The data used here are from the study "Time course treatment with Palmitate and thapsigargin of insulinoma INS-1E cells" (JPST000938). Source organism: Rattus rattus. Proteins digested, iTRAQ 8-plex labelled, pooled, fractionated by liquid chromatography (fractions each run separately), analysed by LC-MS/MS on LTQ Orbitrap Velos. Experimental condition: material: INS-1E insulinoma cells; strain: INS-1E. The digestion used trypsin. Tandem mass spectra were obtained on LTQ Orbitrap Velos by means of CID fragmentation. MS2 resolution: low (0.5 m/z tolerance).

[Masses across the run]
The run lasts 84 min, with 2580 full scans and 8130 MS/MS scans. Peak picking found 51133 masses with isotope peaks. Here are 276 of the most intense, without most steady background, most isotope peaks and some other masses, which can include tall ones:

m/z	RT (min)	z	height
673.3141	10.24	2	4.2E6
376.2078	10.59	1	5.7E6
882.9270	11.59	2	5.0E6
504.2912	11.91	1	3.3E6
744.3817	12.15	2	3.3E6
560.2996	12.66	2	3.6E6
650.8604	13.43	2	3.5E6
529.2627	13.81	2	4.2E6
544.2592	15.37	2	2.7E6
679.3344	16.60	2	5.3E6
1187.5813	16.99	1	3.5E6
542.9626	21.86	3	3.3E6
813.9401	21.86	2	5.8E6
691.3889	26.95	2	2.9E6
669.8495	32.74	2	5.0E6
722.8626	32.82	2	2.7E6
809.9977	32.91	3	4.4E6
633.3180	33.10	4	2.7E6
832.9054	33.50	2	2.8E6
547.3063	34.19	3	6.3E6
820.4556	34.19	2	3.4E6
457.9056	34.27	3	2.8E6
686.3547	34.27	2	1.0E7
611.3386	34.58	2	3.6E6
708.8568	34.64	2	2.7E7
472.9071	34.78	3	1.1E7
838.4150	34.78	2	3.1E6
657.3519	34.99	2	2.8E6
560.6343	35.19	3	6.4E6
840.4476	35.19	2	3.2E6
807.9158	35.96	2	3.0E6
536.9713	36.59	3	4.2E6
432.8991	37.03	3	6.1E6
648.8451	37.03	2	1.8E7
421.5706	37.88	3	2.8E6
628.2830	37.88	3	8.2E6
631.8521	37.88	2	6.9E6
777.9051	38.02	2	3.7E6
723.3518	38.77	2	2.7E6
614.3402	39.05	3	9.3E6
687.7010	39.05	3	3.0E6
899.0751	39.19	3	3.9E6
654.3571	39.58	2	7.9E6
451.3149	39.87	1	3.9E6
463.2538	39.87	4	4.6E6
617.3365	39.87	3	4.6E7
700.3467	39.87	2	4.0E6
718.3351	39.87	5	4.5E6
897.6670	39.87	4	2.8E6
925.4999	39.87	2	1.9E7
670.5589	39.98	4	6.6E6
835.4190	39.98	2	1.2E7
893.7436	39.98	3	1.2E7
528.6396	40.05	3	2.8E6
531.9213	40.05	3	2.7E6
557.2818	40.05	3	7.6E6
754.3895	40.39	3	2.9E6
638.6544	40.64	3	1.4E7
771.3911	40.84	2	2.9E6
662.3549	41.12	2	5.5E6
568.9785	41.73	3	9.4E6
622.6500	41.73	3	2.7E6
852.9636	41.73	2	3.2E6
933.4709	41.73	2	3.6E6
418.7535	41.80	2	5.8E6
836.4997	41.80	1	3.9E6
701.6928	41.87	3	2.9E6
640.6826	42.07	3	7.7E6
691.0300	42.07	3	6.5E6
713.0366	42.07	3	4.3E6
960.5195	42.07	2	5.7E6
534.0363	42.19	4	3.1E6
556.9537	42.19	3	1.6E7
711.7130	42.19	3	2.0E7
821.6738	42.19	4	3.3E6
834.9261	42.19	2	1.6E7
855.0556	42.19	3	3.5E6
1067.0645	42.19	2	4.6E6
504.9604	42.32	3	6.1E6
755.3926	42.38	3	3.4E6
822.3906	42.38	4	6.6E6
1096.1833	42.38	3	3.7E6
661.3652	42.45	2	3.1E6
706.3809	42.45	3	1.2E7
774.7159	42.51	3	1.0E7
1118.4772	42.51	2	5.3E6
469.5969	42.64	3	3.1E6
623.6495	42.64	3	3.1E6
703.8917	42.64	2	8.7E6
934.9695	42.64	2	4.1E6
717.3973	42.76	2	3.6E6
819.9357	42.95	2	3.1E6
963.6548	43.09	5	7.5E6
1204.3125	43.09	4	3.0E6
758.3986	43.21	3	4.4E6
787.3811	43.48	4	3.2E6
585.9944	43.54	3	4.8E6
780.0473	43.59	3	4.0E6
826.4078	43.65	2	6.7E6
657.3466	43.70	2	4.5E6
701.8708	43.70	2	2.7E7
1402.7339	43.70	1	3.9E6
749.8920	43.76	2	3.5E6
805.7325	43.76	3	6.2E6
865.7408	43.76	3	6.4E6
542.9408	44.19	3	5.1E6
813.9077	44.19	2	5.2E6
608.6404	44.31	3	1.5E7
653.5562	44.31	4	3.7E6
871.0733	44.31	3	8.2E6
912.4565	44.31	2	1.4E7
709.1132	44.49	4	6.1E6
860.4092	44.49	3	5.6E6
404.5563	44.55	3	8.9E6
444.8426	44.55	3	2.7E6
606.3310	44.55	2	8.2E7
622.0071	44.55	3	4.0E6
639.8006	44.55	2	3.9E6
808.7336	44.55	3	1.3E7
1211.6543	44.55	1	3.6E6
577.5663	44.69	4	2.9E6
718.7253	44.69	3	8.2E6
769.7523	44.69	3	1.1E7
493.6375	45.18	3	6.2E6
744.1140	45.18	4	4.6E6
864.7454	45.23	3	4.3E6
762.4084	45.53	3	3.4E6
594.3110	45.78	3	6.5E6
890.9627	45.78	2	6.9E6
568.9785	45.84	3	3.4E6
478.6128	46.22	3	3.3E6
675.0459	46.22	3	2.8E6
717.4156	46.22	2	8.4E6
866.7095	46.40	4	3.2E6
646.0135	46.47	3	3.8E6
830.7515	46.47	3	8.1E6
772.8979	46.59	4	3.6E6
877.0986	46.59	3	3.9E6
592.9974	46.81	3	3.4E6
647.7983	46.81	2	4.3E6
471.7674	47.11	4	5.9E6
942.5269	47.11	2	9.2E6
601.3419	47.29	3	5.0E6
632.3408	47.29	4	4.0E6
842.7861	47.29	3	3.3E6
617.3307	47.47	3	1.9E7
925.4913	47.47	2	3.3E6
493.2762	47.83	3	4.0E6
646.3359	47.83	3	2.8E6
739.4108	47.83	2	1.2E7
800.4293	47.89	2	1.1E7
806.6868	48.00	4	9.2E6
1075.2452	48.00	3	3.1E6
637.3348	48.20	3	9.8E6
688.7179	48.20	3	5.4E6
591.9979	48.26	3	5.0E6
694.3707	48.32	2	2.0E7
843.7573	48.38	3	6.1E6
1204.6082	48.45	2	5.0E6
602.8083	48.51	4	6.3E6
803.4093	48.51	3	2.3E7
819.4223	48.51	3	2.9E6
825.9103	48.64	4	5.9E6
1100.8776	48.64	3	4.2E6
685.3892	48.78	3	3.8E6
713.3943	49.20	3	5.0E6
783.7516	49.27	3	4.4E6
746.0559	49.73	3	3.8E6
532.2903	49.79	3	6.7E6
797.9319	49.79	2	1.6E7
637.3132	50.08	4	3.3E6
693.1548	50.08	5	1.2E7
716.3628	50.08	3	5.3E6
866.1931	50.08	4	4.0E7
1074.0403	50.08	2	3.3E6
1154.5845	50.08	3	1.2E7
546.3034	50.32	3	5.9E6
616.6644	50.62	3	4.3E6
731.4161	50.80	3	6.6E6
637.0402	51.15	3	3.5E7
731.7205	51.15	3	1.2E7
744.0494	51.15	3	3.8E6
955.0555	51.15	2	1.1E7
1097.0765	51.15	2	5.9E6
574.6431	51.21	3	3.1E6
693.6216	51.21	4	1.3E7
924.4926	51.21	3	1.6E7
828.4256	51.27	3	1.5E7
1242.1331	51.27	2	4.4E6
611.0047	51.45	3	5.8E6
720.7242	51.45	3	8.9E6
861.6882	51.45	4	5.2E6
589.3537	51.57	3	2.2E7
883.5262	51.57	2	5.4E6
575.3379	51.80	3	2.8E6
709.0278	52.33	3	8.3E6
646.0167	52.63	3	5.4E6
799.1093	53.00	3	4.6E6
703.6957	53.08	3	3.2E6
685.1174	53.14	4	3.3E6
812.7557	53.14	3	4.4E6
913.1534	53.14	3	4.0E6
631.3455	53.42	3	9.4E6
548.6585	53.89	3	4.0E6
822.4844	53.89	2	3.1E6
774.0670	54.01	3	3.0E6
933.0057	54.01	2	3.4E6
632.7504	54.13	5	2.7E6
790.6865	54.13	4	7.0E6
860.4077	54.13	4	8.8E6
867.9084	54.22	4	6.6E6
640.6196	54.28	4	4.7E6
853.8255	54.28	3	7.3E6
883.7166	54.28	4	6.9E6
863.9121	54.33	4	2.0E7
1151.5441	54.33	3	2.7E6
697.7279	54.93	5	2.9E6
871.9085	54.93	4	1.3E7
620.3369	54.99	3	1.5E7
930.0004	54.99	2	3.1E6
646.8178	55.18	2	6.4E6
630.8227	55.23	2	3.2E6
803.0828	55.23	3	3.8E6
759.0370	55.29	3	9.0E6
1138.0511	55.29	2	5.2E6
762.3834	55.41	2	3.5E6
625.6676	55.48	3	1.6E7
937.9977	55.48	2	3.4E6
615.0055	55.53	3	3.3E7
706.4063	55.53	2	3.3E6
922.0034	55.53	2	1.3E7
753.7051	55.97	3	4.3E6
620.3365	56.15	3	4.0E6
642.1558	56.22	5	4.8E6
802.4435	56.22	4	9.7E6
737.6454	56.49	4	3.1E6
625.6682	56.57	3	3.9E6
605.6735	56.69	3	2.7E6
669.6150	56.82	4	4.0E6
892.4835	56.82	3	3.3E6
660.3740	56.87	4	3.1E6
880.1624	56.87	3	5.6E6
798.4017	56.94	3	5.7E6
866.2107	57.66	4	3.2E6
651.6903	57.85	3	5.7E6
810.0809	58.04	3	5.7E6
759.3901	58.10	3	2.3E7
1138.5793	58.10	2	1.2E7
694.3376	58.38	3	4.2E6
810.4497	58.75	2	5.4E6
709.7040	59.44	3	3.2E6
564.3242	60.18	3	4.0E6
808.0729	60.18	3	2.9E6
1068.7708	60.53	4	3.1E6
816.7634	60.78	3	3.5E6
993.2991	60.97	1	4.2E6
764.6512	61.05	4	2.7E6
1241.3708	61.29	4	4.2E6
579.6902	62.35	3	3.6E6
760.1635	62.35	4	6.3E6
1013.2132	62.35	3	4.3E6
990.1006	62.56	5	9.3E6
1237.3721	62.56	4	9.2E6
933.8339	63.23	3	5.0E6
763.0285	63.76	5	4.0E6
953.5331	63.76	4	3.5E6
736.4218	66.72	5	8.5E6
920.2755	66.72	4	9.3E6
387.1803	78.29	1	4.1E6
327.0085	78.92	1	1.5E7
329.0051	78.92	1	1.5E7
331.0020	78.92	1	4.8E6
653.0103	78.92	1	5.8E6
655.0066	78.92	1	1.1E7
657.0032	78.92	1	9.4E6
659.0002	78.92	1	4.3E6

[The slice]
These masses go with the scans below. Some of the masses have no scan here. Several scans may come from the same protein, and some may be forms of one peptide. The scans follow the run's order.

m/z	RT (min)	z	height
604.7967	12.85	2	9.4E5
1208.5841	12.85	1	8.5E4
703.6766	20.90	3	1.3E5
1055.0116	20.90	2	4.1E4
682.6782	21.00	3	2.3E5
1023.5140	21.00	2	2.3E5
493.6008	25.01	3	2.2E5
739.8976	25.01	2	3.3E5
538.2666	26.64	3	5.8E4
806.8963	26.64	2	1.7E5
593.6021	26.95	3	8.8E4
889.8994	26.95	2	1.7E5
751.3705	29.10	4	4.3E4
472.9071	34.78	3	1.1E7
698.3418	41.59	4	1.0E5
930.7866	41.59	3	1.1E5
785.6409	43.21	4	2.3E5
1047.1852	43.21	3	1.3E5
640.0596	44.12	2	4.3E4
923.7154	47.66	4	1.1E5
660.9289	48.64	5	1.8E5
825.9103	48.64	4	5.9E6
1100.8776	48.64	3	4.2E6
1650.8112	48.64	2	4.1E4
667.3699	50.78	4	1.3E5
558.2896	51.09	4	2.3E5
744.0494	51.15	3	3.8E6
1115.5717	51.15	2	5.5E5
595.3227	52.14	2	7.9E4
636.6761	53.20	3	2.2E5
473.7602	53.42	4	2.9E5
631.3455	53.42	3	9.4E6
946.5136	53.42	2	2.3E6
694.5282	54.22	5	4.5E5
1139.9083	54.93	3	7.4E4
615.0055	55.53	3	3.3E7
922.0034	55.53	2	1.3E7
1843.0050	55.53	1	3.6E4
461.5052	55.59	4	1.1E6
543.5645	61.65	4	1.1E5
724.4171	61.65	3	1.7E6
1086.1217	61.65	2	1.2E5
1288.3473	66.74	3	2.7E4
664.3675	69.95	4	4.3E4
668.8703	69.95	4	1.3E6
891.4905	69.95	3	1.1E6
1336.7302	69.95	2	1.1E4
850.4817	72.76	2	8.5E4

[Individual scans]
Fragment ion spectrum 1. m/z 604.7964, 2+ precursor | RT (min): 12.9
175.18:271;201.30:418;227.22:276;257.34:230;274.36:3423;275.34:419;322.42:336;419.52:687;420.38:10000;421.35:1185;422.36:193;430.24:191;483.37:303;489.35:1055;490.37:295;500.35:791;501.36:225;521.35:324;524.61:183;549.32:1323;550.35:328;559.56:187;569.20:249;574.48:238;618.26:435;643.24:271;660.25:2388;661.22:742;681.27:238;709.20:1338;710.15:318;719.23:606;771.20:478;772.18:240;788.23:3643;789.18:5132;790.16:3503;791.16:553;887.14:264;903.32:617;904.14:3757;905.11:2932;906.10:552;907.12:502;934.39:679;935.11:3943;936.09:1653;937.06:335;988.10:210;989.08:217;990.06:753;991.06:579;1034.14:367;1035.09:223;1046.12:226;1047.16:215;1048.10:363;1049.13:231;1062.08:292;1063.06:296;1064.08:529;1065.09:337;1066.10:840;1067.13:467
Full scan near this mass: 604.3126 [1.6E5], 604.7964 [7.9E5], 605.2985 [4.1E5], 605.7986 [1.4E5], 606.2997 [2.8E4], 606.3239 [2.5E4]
Fragment annotation:
y1: 175.18
y2: 274.36
y4: 500.35
y5: 660.25
y6: 789.18
b1: 420.38
b2: 549.32
b3: 709.20
b5: 935.11
y5-NH3: 643.24
b4-H2O: 788.23
a2: 521.35
a3: 681.27
b1 M+1: 421.35
y4 M+1: 501.36
b2 M+1: 550.35
y5 M+1: 661.22
b3 M+1: 710.15
b5 M+1: 936.09
Leading candidate: [iTRAQ8plex]-DEC[Carbamidomethyl]PEVR, fairly confident, 95%

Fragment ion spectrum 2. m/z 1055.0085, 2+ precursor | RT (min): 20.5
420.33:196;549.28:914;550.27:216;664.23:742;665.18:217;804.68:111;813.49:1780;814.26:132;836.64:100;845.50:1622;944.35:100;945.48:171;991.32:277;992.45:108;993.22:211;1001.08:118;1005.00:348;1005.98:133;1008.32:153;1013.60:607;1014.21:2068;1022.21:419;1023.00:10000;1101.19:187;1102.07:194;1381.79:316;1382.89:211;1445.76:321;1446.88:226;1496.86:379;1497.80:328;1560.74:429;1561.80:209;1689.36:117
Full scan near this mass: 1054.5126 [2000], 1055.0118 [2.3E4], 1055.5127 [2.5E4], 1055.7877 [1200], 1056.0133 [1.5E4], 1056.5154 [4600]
Fragment annotation:
y5: 549.28
y6: 664.23
y15²⁺: 845.50
b1: 420.33
b10: 1445.76
b11: 1560.74
b6-NH3: 991.32
y5 M+1: 550.27
y6 M+1: 665.18
b6-NH3 M+1: 992.45
b10 M+1: 1446.88
b11 M+1: 1561.80
Leading candidate: [iTRAQ8plex]-DGM[Oxidation]ERVPQPDDSTSVR, fairly confident, 90%

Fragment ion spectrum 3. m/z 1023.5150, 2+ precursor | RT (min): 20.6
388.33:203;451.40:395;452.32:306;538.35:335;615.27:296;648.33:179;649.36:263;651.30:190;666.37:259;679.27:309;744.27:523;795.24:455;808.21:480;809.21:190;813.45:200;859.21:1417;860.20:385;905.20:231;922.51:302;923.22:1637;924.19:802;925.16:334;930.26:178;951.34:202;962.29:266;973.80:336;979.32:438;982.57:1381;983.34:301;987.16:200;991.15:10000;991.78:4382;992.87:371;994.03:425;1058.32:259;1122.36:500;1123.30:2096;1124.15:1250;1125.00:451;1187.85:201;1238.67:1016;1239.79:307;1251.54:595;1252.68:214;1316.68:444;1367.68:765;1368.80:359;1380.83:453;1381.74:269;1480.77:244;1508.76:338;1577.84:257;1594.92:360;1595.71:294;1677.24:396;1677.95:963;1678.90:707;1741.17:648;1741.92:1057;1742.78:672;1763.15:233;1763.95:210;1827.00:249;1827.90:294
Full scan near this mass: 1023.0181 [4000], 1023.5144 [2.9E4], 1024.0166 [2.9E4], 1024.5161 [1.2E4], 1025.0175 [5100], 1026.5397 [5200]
Fragment annotation:
y3: 666.37
y4: 795.24
y7: 1123.30
y8: 1238.67
b3: 679.27
b4: 808.21
b5: 923.22
b7: 1122.36
b8: 1251.54
y3-H2O: 648.33
b5-H2O: 905.20
a3: 651.30
b4 M+1: 809.21
y7 M+1: 1124.15
y8 M+1: 1239.79
b8 M+1: 1252.68
Leading candidate: [iTRAQ8plex]-M[Oxidation]NIEDAQEEQSK[iTRAQ8plex], confident, 99%

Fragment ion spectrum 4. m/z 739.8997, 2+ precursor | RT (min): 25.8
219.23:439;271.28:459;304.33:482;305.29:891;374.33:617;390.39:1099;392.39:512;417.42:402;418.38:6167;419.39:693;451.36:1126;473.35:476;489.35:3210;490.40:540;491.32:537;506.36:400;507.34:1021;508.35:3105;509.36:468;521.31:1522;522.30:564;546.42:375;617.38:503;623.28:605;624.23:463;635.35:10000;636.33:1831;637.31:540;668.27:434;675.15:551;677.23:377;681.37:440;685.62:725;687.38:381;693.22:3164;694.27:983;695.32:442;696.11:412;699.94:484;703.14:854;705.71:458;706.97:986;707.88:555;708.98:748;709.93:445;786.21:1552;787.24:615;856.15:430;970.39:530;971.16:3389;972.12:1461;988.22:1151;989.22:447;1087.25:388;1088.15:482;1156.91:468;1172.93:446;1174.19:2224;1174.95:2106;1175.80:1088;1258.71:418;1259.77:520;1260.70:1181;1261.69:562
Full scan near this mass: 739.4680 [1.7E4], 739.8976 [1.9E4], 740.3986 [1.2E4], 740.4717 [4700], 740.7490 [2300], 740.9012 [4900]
Fragment annotation:
y2: 508.35
y3: 623.28
y4: 786.21
y6: 988.22
y7: 1087.25
b4: 693.22
b5: 856.15
b6: 971.16
y6-H2O: 970.39
b4-H2O: 675.15
y5²⁺ or y1: 451.36
y2 M+1: 509.36
b4 M+1: 694.27
y4 M+1: 787.24
b6 M+1: 972.12
y6 M+1: 989.22
Leading candidate: [iTRAQ8plex]-SVSDYDGK[iTRAQ8plex], confident, 99%

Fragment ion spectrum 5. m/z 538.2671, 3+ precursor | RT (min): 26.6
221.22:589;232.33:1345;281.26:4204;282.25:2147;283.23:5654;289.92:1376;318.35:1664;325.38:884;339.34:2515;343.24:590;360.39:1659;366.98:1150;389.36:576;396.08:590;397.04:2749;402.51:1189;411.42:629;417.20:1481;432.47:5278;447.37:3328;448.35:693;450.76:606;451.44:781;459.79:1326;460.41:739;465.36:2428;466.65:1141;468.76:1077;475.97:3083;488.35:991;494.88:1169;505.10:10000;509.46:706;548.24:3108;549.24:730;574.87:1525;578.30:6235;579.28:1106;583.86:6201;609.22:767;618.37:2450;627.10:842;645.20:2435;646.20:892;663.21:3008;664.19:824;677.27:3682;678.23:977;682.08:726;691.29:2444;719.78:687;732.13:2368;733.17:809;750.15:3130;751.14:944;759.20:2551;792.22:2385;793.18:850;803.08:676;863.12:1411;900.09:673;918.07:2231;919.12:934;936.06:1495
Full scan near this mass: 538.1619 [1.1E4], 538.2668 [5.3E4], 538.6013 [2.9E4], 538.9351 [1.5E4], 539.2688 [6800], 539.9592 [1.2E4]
Fragment annotation:
y3: 360.39
y4: 447.37
y5: 548.24
y6: 663.21
y7: 750.15
y8²⁺: 411.42
y9²⁺: 468.76
b1: 465.36
b2: 578.30
b3: 677.27
b4: 792.22
b6²⁺: 475.97
b8²⁺: 583.86
b10²⁺: 691.29
b11²⁺: 719.78
y3-NH3: 343.24
b9-H2O²⁺: 618.37
y11²⁺ or b8-H2O²⁺: 574.87
y4 M+1: 448.35
y5 M+1: 549.24
b2 M+1: 579.28
y6 M+1: 664.19
b3 M+1: 678.23
y7 M+1: 751.14
b4 M+1: 793.18
Leading candidate: [iTRAQ8plex]-C[Carbamidomethyl]LVDASDTSQGR, confident, 99%

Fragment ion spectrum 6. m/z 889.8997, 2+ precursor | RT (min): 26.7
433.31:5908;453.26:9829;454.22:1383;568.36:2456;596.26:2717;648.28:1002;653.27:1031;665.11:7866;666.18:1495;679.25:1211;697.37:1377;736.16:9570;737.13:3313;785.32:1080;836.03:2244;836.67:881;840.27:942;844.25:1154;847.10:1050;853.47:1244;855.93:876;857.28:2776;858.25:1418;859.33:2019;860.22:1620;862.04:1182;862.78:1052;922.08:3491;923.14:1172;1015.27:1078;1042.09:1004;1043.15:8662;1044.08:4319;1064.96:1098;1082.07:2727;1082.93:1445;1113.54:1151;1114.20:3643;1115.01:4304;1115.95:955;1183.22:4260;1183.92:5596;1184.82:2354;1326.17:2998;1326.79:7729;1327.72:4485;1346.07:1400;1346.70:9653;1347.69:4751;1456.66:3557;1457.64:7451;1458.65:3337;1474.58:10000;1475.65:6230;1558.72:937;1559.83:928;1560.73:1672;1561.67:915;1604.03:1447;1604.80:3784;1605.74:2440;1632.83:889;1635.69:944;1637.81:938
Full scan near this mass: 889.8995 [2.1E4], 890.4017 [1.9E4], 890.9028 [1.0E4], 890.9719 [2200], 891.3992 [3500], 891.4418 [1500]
Fragment annotation:
y3: 453.26
y5: 665.11
y6: 736.16
y8: 922.08
y9: 1082.07
y10: 1183.22
y11: 1346.70
b2: 596.26
b3: 697.37
b4: 857.28
b6: 1043.15
b7: 1114.20
b3-H2O: 679.25
b4-NH3: 840.27
b1 or y7²⁺: 433.31
a2 or y4: 568.36
y3 M+1: 454.22
y5 M+1: 666.18
y6 M+1: 737.13
b4 M+1: 858.25
y8 M+1: 923.14
b6 M+1: 1044.08
y9 M+1: 1082.93
y11 M+1: 1347.69
Leading candidate: [iTRAQ8plex]-QYTC[Carbamidomethyl]GEAPDYDR, confident, 99%

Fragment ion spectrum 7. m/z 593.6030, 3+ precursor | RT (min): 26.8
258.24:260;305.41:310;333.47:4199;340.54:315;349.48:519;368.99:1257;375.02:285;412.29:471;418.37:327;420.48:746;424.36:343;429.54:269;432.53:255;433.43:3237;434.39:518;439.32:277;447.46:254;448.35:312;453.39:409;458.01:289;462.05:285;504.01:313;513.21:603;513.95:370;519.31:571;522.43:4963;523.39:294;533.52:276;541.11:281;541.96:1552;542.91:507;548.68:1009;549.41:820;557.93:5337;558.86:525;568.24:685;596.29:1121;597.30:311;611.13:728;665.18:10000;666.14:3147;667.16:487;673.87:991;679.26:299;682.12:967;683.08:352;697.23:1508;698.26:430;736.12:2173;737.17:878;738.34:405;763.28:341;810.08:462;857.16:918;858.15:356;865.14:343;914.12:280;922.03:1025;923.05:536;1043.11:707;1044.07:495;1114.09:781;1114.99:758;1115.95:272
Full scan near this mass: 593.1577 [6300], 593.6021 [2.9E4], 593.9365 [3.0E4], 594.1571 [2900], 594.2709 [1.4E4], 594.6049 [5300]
The same neutral mass as scan 6, in a different charge state and at about the same time. The peaks in common include that scan's b2, b3, b4, y5, y6 and y8.
Fragment annotation:
y5: 665.18
y5²⁺: 333.47
y6: 736.12
y6²⁺: 368.99
y7: 865.14
y7²⁺: 433.43
y8: 922.03
y9²⁺: 541.96
y11²⁺: 673.87
b2: 596.29
b3: 697.23
b4: 857.16
b6²⁺: 522.43
b7²⁺: 557.93
b3-H2O: 679.26
b7-H2O²⁺: 548.68
b2 M+1: 597.30
y5 M+1: 666.14
b3 M+1: 698.26
y6 M+1: 737.17
b4 M+1: 858.15
y8 M+1: 923.05
Leading candidate: [iTRAQ8plex]-QYTC[Carbamidomethyl]GEAPDYDR, confident, 99%

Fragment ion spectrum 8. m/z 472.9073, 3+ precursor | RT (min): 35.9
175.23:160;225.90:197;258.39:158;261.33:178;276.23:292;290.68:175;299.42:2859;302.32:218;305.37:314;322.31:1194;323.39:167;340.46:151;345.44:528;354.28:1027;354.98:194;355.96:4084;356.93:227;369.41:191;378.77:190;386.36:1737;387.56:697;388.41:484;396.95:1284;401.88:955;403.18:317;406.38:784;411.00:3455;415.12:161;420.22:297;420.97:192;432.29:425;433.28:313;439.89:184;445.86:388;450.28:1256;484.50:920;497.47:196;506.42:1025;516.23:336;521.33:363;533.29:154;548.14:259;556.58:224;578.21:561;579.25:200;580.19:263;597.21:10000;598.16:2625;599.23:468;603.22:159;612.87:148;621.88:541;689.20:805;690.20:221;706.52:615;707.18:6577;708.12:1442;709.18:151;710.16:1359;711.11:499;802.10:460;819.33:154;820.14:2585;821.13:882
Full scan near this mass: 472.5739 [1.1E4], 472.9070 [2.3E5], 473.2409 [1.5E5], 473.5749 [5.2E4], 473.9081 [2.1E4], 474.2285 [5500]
Fragment annotation:
y2: 322.31
y3: 450.28
y4: 597.21
y4²⁺: 299.42
y5: 710.16
y5²⁺: 355.96
y6²⁺: 420.22
y8²⁺: 506.42
b1: 406.38
b2: 521.33
b3: 578.21
b4: 707.18
b4²⁺: 354.28
b5: 820.14
b5²⁺: 411.00
b6²⁺: 484.50
b8²⁺: 621.88
b4-H2O: 689.20
b5-H2O²⁺: 401.88
b3 M+1: 579.25
y4 M+1: 598.16
b4-H2O M+1: 690.20
b4 M+1: 708.12
y5 M+1: 711.11
b5 M+1: 821.13
Leading candidate: [iTRAQ8plex]-TN[Deamidated]GEIFQM[Oxidation]R, confident, 99%

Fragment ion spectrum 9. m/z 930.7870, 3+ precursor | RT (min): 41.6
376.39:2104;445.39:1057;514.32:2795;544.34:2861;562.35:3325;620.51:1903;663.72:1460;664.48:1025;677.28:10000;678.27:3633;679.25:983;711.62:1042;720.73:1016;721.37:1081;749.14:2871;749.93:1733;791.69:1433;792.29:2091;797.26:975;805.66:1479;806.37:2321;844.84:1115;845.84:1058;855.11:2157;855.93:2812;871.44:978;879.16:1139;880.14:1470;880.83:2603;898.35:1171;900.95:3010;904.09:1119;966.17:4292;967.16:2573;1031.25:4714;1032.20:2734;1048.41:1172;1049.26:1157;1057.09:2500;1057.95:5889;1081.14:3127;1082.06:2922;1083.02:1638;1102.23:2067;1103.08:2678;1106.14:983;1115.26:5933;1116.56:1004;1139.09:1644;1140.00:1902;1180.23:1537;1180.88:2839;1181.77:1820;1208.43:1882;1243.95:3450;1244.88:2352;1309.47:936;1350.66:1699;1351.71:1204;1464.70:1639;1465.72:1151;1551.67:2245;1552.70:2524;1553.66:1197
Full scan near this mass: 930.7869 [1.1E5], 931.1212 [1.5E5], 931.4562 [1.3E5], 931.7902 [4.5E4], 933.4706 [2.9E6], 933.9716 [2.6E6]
Fragment annotation:
y4: 514.32
y5: 677.28
y6: 792.29
y7: 879.16
y8: 966.17
y9: 1081.14
y12: 1350.66
y13: 1464.70
y14: 1551.67
y15²⁺: 844.84
y16²⁺: 880.83
y21²⁺: 1115.26
y23²⁺: 1208.43
b1: 376.39
b3: 562.35
b10²⁺: 620.51
b11²⁺: 663.72
b12²⁺: 720.73
b15²⁺: 855.93
b19²⁺: 1057.95
b20²⁺: 1139.09
b22²⁺: 1243.95
b3-H2O: 544.34
b7-H2O: 898.35
b16-H2O²⁺: 904.09
b19-H2O²⁺: 1048.41
b14²⁺ or y23³⁺: 805.66
y19²⁺ or b8: 1031.25
y5 M+1: 678.27
y8 M+1: 967.16
y12 M+1: 1351.71
y13 M+1: 1465.72
y14 M+1: 1552.70
Leading candidate: [iTRAQ8plex]-ASVPAGEDAHSNGLVDSSDYPIER, confident, 99%

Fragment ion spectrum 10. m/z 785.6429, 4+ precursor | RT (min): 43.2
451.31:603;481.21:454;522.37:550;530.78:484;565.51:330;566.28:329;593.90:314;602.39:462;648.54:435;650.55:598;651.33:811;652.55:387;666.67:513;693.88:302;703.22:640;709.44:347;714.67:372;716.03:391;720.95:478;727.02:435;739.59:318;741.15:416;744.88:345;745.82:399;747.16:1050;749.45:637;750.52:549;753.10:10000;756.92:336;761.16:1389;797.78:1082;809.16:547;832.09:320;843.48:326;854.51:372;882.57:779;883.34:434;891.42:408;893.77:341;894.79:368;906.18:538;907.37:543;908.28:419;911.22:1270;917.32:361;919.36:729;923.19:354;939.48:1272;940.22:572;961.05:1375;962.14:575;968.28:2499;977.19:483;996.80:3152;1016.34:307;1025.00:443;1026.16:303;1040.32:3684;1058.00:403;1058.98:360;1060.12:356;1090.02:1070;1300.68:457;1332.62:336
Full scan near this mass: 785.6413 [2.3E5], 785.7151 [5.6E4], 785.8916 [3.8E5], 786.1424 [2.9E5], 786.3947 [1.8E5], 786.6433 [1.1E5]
Fragment annotation:
y13²⁺: 797.78
y14²⁺: 854.51
y16²⁺: 911.22
y18²⁺: 968.28
y19²⁺: 996.80
y20²⁺: 1040.32
y21²⁺: 1090.02
b10-H2O: 1300.68
Leading candidate: [Acetyl]-VEK[iTRAQ8plex]EEVSGGGGGISEEEAAQYDRQIR, fairly confident, 90%

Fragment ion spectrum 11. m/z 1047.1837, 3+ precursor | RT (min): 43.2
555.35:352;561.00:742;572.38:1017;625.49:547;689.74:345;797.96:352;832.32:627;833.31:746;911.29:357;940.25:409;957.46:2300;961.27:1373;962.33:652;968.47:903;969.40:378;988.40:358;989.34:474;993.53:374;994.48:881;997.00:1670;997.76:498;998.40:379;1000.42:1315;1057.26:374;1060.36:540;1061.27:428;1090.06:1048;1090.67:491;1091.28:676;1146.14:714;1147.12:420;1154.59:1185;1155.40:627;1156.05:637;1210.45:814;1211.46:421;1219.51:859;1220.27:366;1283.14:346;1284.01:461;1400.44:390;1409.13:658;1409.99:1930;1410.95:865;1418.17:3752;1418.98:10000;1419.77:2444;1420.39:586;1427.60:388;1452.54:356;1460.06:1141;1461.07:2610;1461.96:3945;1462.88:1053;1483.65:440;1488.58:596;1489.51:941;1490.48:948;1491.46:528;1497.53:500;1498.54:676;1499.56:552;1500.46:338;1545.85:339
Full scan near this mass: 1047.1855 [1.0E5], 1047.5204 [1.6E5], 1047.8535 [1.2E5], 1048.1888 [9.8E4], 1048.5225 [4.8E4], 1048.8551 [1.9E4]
Same neutral mass as scan 10, in a different charge state and at about the same time. Shared peaks include scan 10's y13²⁺, y18²⁺, y19²⁺ and y21²⁺.
Fragment annotation:
y4: 572.38
y9²⁺: 561.00
y13²⁺: 797.96
y18²⁺: 968.47
y19²⁺: 997.00
y21²⁺: 1090.06
y22²⁺: 1154.59
y23²⁺: 1219.51
y24³⁺: 957.46
y25³⁺: 1000.42
b13: 1545.85
y4-NH3: 555.35
y23-H2O²⁺ or y23-NH3²⁺: 1210.45
b24-H2O²⁺ or b24-NH3²⁺: 1418.17
Leading candidate: [Acetyl]-VEK[iTRAQ8plex]EEVSGGGGGISEEEAAQYDRQIR, confident, 99%

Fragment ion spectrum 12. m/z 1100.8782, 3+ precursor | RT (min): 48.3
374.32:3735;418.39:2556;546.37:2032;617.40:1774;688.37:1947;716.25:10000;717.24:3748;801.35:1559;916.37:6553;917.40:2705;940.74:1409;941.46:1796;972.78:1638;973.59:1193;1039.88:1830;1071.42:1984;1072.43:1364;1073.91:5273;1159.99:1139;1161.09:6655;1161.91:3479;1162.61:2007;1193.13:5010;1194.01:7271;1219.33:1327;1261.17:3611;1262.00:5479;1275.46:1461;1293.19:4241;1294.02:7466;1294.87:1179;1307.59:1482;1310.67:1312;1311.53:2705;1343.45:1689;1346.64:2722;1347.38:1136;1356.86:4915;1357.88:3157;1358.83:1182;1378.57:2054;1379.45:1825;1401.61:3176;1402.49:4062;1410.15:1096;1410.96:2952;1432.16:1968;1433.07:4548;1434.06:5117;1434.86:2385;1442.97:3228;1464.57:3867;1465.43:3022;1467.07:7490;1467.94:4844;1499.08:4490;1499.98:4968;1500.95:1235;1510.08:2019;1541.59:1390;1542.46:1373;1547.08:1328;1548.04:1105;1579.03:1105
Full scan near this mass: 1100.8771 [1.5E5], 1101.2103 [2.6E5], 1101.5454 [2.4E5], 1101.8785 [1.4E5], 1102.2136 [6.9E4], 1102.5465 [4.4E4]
Fragment annotation:
y4: 374.32
y8: 716.25
y15: 1356.86
y25²⁺: 1193.13
y27²⁺: 1307.59
b1: 418.39
b3: 617.40
b4: 688.37
b5: 801.35
b6: 916.37
b23²⁺: 1293.19
b27²⁺: 1464.57
b28²⁺: 1499.98
b2 or y6: 546.37
y23²⁺ or y12-NH3: 1071.42
b25²⁺ or y29²⁺: 1378.57
y8 M+1: 717.24
b6 M+1: 917.40
y15 M+1: 1357.88
Leading candidate: [iTRAQ8plex]-LQAALDNEAGGRPAM[Oxidation]EPGNGSLDLGGDAAGR, fairly confident, 90%

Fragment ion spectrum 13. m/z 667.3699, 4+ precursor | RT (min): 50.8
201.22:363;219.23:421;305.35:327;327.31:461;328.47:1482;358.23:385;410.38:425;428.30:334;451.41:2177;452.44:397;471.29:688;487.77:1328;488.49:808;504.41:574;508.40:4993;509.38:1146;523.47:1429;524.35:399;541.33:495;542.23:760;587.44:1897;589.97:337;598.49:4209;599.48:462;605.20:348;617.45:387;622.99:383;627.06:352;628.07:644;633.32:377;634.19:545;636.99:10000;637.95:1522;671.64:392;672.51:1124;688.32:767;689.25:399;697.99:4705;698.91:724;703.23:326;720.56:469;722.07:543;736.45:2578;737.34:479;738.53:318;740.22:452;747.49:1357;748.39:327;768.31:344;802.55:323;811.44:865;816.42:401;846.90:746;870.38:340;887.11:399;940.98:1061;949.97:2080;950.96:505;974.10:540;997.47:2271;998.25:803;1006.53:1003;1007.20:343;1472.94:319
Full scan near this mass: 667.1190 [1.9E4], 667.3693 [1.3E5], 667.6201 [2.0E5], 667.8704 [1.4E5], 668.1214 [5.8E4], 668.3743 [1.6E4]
Fragment annotation:
y1: 451.41
y2: 508.40
y3²⁺: 328.47
y9²⁺: 598.49
y11²⁺: 697.99
y12²⁺: 747.49
y13²⁺: 811.44
b3: 358.23
b4: 471.29
b5: 542.23
b6²⁺: 487.77
b7²⁺: 523.47
b8²⁺: 587.44
b9²⁺: 636.99
b10²⁺: 672.51
b11²⁺: 736.45
b16²⁺: 949.97
b17²⁺: 1006.53
b16-H2O²⁺: 940.98
b17-H2O²⁺: 997.47
a2: 201.22
y1 M+1: 452.44
y2 M+1: 509.38
Leading candidate: [Acetyl]-ADEIAK[iTRAQ8plex]AQVAQPGGDTIFGK[iTRAQ8plex], confident, 99%

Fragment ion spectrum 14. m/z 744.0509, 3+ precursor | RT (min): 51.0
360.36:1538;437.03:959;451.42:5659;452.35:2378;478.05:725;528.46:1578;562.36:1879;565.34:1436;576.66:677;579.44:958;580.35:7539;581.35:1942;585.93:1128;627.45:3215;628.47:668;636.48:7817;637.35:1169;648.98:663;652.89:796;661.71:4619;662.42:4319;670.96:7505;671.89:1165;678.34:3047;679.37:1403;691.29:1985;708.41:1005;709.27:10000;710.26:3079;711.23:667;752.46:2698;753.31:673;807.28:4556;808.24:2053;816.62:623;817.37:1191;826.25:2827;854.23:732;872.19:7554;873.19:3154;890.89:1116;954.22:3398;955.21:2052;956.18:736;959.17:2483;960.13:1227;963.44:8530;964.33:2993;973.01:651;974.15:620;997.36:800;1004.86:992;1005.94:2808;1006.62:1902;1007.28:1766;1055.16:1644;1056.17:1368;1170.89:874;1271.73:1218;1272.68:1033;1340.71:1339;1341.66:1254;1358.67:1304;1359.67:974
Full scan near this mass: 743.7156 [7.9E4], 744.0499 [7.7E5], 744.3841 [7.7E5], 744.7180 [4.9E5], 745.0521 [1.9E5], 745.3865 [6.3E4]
Fragment annotation:
y1: 451.42
y2: 580.35
y3: 709.27
y4: 872.19
y5: 959.17
b2: 565.34
b3: 678.34
b4: 807.28
b5: 954.22
b6²⁺: 528.46
b7²⁺: 585.93
b8²⁺: 636.48
b9: 1358.67
b11²⁺: 826.25
b12²⁺: 890.89
y3-H2O: 691.29
y4-H2O: 854.23
b7-H2O²⁺: 576.66
b8-H2O²⁺: 627.45
b9-H2O²⁺: 670.96
b10-H2O²⁺: 752.46
y1 M+1: 452.35
y2 M+1: 581.35
b3 M+1: 679.37
y3 M+1: 710.26
b4 M+1: 808.24
y4 M+1: 873.19
b5 M+1: 955.21
y5 M+1: 960.13
b9 M+1: 1359.67
Leading candidate: [iTRAQ8plex]-M[Oxidation]LLEFTDTSYEEK[iTRAQ8plex], confident, 99%

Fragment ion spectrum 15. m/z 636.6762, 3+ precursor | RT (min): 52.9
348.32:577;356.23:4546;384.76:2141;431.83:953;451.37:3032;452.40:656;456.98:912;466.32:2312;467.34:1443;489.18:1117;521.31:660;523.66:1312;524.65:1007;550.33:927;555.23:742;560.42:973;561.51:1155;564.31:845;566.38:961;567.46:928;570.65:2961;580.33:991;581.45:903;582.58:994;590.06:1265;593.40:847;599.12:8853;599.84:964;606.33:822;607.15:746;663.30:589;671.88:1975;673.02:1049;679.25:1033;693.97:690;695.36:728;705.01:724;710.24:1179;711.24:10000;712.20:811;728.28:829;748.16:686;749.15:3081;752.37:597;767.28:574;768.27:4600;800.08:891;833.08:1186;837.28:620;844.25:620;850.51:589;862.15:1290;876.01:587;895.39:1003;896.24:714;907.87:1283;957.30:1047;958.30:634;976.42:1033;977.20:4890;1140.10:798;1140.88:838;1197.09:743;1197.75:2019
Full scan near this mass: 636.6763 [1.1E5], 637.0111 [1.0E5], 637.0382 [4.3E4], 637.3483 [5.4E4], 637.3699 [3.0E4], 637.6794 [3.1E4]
Fragment annotation:
y1: 451.37
y3: 711.24
y3²⁺: 356.23
y4: 768.27
y4²⁺: 384.76
y5²⁺: 466.32
y6²⁺: 523.66
y7²⁺: 580.33
b2: 521.31
b4: 749.15
b5: 862.15
b5²⁺: 431.83
b6: 977.20
b6²⁺: 489.18
b7²⁺: 570.65
b8²⁺: 599.12
b5-H2O: 844.25
y1 M+1: 452.40
y3 M+1: 712.20
Leading candidate: [iTRAQ8plex]-SEDILDYGP[Oxidation]FK[iTRAQ8plex], leaning, 75% / none of these, doubtful, 25%

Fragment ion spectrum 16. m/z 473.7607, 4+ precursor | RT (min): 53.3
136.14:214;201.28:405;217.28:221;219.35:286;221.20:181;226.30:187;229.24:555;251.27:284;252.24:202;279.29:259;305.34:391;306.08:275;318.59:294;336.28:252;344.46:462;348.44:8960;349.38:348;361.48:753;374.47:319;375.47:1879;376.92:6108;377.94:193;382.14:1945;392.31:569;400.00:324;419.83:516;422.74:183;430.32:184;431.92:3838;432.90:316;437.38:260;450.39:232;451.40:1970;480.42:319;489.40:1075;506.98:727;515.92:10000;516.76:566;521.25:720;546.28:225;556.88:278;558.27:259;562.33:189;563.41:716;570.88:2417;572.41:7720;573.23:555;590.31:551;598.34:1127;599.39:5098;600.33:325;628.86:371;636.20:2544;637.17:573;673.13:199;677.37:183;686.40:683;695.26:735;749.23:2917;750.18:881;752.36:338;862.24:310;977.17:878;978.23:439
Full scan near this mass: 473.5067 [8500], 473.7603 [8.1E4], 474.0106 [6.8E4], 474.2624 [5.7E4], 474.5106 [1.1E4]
Fragment annotation:
y1: 451.40
y2: 598.34
y3: 695.26
y3²⁺: 348.44
y4: 752.36
y4²⁺: 376.92
y6²⁺: 515.92
y7²⁺: 572.41
y8²⁺: 628.86
y9²⁺: 686.40
b1: 392.31
b2: 521.25
b3: 636.20
b4: 749.23
b4²⁺: 375.47
b5²⁺: 431.92
b6: 977.17
b6²⁺: 489.40
b7²⁺: 570.88
b8²⁺: 599.39
imm. Y: 136.14
b3 M+1: 637.17
b4 M+1: 750.18
b6 M+1: 978.23
Leading candidate: [iTRAQ8plex]-SEDILDYGPFK[iTRAQ8plex], confident, 99%

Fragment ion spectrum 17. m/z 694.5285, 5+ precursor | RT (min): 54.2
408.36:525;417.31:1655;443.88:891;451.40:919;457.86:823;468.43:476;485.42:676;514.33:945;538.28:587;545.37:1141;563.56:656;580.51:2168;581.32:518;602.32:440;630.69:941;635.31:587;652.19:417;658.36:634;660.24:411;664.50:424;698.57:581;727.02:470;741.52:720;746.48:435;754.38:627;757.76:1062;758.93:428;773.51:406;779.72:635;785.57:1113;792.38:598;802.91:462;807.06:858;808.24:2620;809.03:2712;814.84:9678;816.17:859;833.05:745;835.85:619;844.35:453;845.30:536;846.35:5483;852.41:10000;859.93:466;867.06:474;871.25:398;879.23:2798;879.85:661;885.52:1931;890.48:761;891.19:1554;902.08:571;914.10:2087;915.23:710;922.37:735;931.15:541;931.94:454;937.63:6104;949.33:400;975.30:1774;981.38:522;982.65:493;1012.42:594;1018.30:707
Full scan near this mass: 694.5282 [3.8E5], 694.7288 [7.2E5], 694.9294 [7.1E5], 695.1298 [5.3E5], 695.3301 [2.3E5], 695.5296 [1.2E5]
Fragment annotation: none made
Leading candidate: none found

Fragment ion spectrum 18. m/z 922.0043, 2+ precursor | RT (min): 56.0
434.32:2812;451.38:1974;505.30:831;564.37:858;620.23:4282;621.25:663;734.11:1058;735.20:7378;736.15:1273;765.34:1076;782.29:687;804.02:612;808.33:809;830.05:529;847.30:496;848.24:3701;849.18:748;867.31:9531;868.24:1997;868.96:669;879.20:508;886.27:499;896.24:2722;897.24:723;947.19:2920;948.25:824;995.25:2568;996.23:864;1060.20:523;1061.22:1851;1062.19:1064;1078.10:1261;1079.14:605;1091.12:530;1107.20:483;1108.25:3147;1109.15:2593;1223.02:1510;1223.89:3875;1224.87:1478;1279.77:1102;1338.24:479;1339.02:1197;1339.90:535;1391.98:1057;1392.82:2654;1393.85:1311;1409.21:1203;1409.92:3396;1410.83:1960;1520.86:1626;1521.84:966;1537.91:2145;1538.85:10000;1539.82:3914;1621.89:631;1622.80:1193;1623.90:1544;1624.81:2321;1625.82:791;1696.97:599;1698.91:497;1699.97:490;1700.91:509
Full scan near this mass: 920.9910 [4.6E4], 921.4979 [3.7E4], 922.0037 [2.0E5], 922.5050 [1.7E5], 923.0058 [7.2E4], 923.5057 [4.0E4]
Fragment annotation:
y1: 451.38
y2: 564.37
y3: 782.29
y4: 896.24
y5: 995.25
y6: 1108.25
y7: 1223.89
y9: 1409.92
b2: 505.30
b3: 620.23
b4: 735.20
b5: 848.24
b6: 947.19
b7: 1061.22
y3-NH3: 765.34
b1 or y1-NH3: 434.32
b3 M+1: 621.25
b4 M+1: 736.15
b5 M+1: 849.18
y4 M+1: 897.24
b6 M+1: 948.25
y5 M+1: 996.23
b7 M+1: 1062.19
y6 M+1: 1109.15
y7 M+1: 1224.87
y9 M+1: 1410.83
Leading candidate: [iTRAQ8plex]-EADDIVNW[Dioxidation]LK[iTRAQ8plex], fairly confident, 90%

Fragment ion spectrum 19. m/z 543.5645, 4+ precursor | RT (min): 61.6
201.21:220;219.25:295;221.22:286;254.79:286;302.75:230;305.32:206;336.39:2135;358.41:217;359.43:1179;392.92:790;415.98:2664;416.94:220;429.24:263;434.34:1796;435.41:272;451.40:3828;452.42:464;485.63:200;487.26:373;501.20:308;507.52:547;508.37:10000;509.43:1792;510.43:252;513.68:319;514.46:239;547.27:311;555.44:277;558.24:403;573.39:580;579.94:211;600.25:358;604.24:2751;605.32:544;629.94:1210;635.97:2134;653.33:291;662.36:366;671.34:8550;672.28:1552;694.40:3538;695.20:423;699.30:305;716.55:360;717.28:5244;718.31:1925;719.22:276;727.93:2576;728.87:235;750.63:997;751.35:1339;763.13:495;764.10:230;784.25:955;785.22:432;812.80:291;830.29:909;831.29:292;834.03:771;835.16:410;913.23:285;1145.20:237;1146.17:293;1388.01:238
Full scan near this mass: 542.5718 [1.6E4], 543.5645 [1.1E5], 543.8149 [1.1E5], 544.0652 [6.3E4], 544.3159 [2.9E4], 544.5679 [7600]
Fragment annotation:
y1: 451.40
y2: 508.37
y2²⁺: 254.79
y3: 671.34
y3²⁺: 336.39
y8²⁺: 635.97
y10²⁺: 727.93
y12²⁺: 812.80
b2: 547.27
b3: 604.24
b4: 717.28
b4²⁺: 359.43
b5: 830.29
b5²⁺: 415.98
b8²⁺: 573.39
b9²⁺: 629.94
b10²⁺: 694.40
b11²⁺: 751.35
y3-H2O: 653.33
b4-H2O: 699.30
b1 or y1-NH3: 434.34
y4 or y11²⁺: 784.25
y1 M+1: 452.42
y2 M+1: 509.43
b3 M+1: 605.32
y3 M+1: 672.28
b4 M+1: 718.31
b5 M+1: 831.29
Leading candidate: [iTRAQ8plex]-EIGLLADEIEIYGK[iTRAQ8plex], confident, 99%

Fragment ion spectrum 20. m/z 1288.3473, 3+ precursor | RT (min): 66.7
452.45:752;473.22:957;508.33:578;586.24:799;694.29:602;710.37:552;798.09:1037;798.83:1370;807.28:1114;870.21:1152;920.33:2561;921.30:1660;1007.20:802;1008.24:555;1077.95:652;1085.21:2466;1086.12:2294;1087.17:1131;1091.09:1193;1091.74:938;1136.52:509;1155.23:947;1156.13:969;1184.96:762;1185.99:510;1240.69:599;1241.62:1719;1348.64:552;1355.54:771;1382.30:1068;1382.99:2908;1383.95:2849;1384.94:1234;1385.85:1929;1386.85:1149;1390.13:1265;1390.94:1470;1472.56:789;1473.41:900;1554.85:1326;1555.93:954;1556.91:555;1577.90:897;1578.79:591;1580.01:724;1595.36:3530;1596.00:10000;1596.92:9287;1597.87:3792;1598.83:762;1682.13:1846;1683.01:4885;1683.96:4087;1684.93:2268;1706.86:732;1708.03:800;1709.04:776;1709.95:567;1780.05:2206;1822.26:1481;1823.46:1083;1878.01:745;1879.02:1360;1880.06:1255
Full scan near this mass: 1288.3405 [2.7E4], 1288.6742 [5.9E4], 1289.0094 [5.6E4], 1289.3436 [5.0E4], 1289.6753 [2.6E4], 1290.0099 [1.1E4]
Fragment annotation:
y2: 508.33
y4: 710.37
y10: 1385.85
y12: 1596.00
y12²⁺: 798.83
y17²⁺: 1091.09
y18²⁺: 1155.23
y22²⁺: 1355.54
y24²⁺: 1472.56
b1: 452.45
b4: 694.29
b10: 1382.99
b12: 1554.85
b13: 1683.01
b14: 1780.05
b15: 1879.02
b23²⁺: 1390.13
y20²⁺ or a9: 1241.62
b10 M+1: 1383.95
y10 M+1: 1386.85
b12 M+1: 1555.93
y12 M+1: 1596.92
b13 M+1: 1683.96
b15 M+1: 1880.06
Leading candidate: [iTRAQ8plex]-FGGQLLSFDIGDQPVFEIPLSNVSQC[Carbamidomethyl]TTGK[iTRAQ8plex], confident, 99%

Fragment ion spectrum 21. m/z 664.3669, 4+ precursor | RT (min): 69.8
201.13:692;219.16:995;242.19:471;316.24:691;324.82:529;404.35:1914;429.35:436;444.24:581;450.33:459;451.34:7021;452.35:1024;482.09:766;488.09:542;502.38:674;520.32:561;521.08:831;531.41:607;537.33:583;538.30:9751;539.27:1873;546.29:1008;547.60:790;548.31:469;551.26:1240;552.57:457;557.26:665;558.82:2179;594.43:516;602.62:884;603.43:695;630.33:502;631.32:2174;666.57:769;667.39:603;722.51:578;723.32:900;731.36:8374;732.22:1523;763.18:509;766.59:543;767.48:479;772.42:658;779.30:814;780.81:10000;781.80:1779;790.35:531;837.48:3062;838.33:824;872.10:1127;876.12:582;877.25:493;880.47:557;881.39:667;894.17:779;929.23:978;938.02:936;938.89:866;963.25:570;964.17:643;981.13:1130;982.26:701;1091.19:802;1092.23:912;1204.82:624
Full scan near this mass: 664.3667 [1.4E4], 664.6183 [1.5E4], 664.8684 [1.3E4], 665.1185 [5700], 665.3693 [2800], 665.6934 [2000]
Fragment annotation:
y1: 451.34
y2: 538.30
y3: 666.57
y4: 779.30
b1: 404.35
b2: 551.26
b7²⁺: 546.29
b10²⁺: 731.36
b11²⁺: 780.81
b12²⁺: 837.48
y2-H2O: 520.32
b10-H2O²⁺: 722.51
b13-H2O²⁺: 872.10
y1 M+1: 452.35
y2 M+1: 539.27
Leading candidate: [iTRAQ8plex]-VFQT[Dehydrated]EAELQEVISDLQSK[iTRAQ8plex], leaning, 80% / none of these, doubtful, 20%

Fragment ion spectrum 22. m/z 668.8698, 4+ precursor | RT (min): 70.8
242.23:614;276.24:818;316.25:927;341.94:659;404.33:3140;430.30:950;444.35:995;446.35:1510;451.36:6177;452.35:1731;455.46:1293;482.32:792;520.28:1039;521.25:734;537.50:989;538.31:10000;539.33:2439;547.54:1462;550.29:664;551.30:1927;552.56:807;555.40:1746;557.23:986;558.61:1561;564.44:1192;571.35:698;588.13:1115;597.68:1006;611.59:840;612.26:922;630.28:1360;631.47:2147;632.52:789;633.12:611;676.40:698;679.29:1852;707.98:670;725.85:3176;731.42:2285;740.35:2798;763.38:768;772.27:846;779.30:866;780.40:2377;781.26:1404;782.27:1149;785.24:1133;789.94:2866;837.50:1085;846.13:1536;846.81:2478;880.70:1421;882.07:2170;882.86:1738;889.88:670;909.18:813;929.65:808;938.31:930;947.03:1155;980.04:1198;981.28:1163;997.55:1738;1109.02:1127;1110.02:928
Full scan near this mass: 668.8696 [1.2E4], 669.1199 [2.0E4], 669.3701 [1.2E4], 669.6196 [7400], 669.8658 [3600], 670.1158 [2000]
Fragment annotation:
y1: 451.36
y2: 538.31
y10²⁺: 725.85
y14²⁺: 947.03
y15²⁺: 997.55
b1: 404.33
b2: 551.30
b3: 679.29
b4: 780.40
b10²⁺: 740.35
b11²⁺: 789.94
b13²⁺: 889.88
y2-H2O: 520.28
b4-NH3: 763.38
b10-H2O²⁺: 731.42
b12-H2O²⁺: 837.50
y12²⁺ or b12²⁺: 846.81
y1 M+1: 452.35
y2 M+1: 539.33
b4 M+1: 781.26
Leading candidate: [iTRAQ8plex]-VFQTEAELQEVISDLQSK[iTRAQ8plex], confident, 99%

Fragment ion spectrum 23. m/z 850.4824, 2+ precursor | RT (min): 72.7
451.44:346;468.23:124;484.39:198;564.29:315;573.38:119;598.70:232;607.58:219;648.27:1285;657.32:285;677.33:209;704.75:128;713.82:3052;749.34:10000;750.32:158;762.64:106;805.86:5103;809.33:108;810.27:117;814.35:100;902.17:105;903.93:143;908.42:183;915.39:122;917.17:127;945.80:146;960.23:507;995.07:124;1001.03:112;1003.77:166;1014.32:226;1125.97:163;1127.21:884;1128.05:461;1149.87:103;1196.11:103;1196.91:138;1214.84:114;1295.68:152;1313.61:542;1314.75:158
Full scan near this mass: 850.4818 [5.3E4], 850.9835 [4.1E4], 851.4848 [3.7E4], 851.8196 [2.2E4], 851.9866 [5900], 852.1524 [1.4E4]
Fragment annotation:
b7: 1127.21
b9: 1313.61
b7 M+1: 1128.05
b9 M+1: 1314.75
Leading candidate: [iTRAQ8plex]-YFAQEAISVLALA, fairly confident, 90%

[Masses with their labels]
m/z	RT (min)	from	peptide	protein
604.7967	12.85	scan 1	[iTRAQ8plex]-DEC[Carbamidomethyl]PEVR	Ppp2r1b
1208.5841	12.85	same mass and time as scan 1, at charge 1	[iTRAQ8plex]-DEC[Carbamidomethyl]PEVR	Ppp2r1b
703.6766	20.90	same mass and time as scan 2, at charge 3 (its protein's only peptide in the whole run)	[iTRAQ8plex]-DGM[Oxidation]ERVPQPDDSTSVR	Poglut3 (rests on one peptide)
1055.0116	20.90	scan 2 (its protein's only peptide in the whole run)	[iTRAQ8plex]-DGM[Oxidation]ERVPQPDDSTSVR	Poglut3 (rests on one peptide)
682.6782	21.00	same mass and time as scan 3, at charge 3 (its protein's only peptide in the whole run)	[iTRAQ8plex]-M[Oxidation]NIEDAQEEQSK[iTRAQ8plex]	Nop14 (rests on one peptide)
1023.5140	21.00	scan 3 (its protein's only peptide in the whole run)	[iTRAQ8plex]-M[Oxidation]NIEDAQEEQSK[iTRAQ8plex]	Nop14 (rests on one peptide)
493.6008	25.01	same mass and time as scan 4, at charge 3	[iTRAQ8plex]-SVSDYDGK[iTRAQ8plex]	P4hb
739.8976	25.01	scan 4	[iTRAQ8plex]-SVSDYDGK[iTRAQ8plex]	P4hb
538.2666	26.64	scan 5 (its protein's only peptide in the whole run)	[iTRAQ8plex]-C[Carbamidomethyl]LVDASDTSQGR	Sarm1 (rests on one peptide)
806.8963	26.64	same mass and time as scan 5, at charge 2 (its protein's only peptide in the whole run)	[iTRAQ8plex]-C[Carbamidomethyl]LVDASDTSQGR	Sarm1 (rests on one peptide)
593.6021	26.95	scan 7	[iTRAQ8plex]-QYTC[Carbamidomethyl]GEAPDYDR	Gstm5
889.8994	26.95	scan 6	[iTRAQ8plex]-QYTC[Carbamidomethyl]GEAPDYDR	Gstm5
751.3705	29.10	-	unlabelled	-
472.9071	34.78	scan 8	[iTRAQ8plex]-TN[Deamidated]GEIFQM[Oxidation]R	Anxa10
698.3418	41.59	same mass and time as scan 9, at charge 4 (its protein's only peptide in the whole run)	[iTRAQ8plex]-ASVPAGEDAHSNGLVDSSDYPIER	Gzf1 (rests on one peptide)
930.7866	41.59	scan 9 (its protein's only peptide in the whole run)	[iTRAQ8plex]-ASVPAGEDAHSNGLVDSSDYPIER	Gzf1 (rests on one peptide)
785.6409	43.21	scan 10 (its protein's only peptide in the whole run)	[Acetyl]-VEK[iTRAQ8plex]EEVSGGGGGISEEEAAQYDRQIR	Sae1 (rests on one peptide)
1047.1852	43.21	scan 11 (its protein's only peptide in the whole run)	[Acetyl]-VEK[iTRAQ8plex]EEVSGGGGGISEEEAAQYDRQIR	Sae1 (rests on one peptide)
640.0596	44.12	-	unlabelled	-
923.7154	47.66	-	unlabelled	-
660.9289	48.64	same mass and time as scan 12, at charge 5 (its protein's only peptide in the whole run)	[iTRAQ8plex]-LQAALDNEAGGRPAM[Oxidation]EPGNGSLDLGGDAAGR	Hnrnpu (rests on one peptide)
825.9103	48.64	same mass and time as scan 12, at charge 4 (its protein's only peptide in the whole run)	[iTRAQ8plex]-LQAALDNEAGGRPAM[Oxidation]EPGNGSLDLGGDAAGR	Hnrnpu (rests on one peptide)
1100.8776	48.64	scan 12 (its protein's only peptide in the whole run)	[iTRAQ8plex]-LQAALDNEAGGRPAM[Oxidation]EPGNGSLDLGGDAAGR	Hnrnpu (rests on one peptide)
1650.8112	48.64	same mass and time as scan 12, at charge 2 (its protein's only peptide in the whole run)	[iTRAQ8plex]-LQAALDNEAGGRPAM[Oxidation]EPGNGSLDLGGDAAGR	Hnrnpu (rests on one peptide)
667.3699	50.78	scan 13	[Acetyl]-ADEIAK[iTRAQ8plex]AQVAQPGGDTIFGK[iTRAQ8plex]	Hint1
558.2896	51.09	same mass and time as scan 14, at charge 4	[iTRAQ8plex]-M[Oxidation]LLEFTDTSYEEK[iTRAQ8plex]	Gstm5
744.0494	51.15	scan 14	[iTRAQ8plex]-M[Oxidation]LLEFTDTSYEEK[iTRAQ8plex]	Gstm5
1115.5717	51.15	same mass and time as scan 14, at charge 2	[iTRAQ8plex]-M[Oxidation]LLEFTDTSYEEK[iTRAQ8plex]	Gstm5
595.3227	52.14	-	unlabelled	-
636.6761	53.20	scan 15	[iTRAQ8plex]-SEDILDYGP[Oxidation]FK[iTRAQ8plex] (uncertain)	Rpn1, if the peptide is right
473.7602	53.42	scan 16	[iTRAQ8plex]-SEDILDYGPFK[iTRAQ8plex]	Rpn1
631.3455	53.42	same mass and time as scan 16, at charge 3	[iTRAQ8plex]-SEDILDYGPFK[iTRAQ8plex]	Rpn1
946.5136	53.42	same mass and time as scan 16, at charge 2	[iTRAQ8plex]-SEDILDYGPFK[iTRAQ8plex]	Rpn1
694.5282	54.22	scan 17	unlabelled	-
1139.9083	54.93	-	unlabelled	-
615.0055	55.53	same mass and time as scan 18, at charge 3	[iTRAQ8plex]-EADDIVNW[Dioxidation]LK[iTRAQ8plex]	P4hb
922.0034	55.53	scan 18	[iTRAQ8plex]-EADDIVNW[Dioxidation]LK[iTRAQ8plex]	P4hb
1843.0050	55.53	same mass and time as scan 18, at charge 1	[iTRAQ8plex]-EADDIVNW[Dioxidation]LK[iTRAQ8plex]	P4hb
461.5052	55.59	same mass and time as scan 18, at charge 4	[iTRAQ8plex]-EADDIVNW[Dioxidation]LK[iTRAQ8plex]	P4hb
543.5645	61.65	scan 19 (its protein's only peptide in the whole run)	[iTRAQ8plex]-EIGLLADEIEIYGK[iTRAQ8plex]	Mthfd1l (rests on one peptide)
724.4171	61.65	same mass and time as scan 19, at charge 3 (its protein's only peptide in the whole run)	[iTRAQ8plex]-EIGLLADEIEIYGK[iTRAQ8plex]	Mthfd1l (rests on one peptide)
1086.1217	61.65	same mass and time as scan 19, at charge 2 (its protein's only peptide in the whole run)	[iTRAQ8plex]-EIGLLADEIEIYGK[iTRAQ8plex]	Mthfd1l (rests on one peptide)
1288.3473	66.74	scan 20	[iTRAQ8plex]-FGGQLLSFDIGDQPVFEIPLSNVSQC[Carbamidomethyl]TTGK[iTRAQ8plex]	Ssrp1
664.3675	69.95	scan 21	[iTRAQ8plex]-VFQT[Dehydrated]EAELQEVISDLQSK[iTRAQ8plex] (uncertain)	Rad50, if the peptide is right
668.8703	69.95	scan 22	[iTRAQ8plex]-VFQTEAELQEVISDLQSK[iTRAQ8plex]	Rad50
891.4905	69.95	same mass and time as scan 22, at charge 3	[iTRAQ8plex]-VFQTEAELQEVISDLQSK[iTRAQ8plex]	Rad50
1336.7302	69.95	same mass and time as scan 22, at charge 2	[iTRAQ8plex]-VFQTEAELQEVISDLQSK[iTRAQ8plex]	Rad50
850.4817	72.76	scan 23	[iTRAQ8plex]-YFAQEAISVLALA	Ppp2r1b

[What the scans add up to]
- Scans 1 and 23: 2 peptides of Serine/threonine-protein phosphatase 2A 65 kDa regulatory subunit A beta isoform (Ppp2r1b, Q4QQT4, Rattus norvegicus). These scans cover residues 387-393 and 589-601 of its 601 residues.
- Scans 4 and 18: 2 peptides of Protein disulfide-isomerase (P4hb, P04785, Rattus norvegicus). These scans cover residues 123-132 and 266-273 of its 509 residues.
- Scans 6, 7 and 14: 2 peptides of Glutathione S-transferase Mu 5 (Gstm5, Q9Z1B2, Rattus norvegicus). These scans cover residues 23-47 of its 225 residues.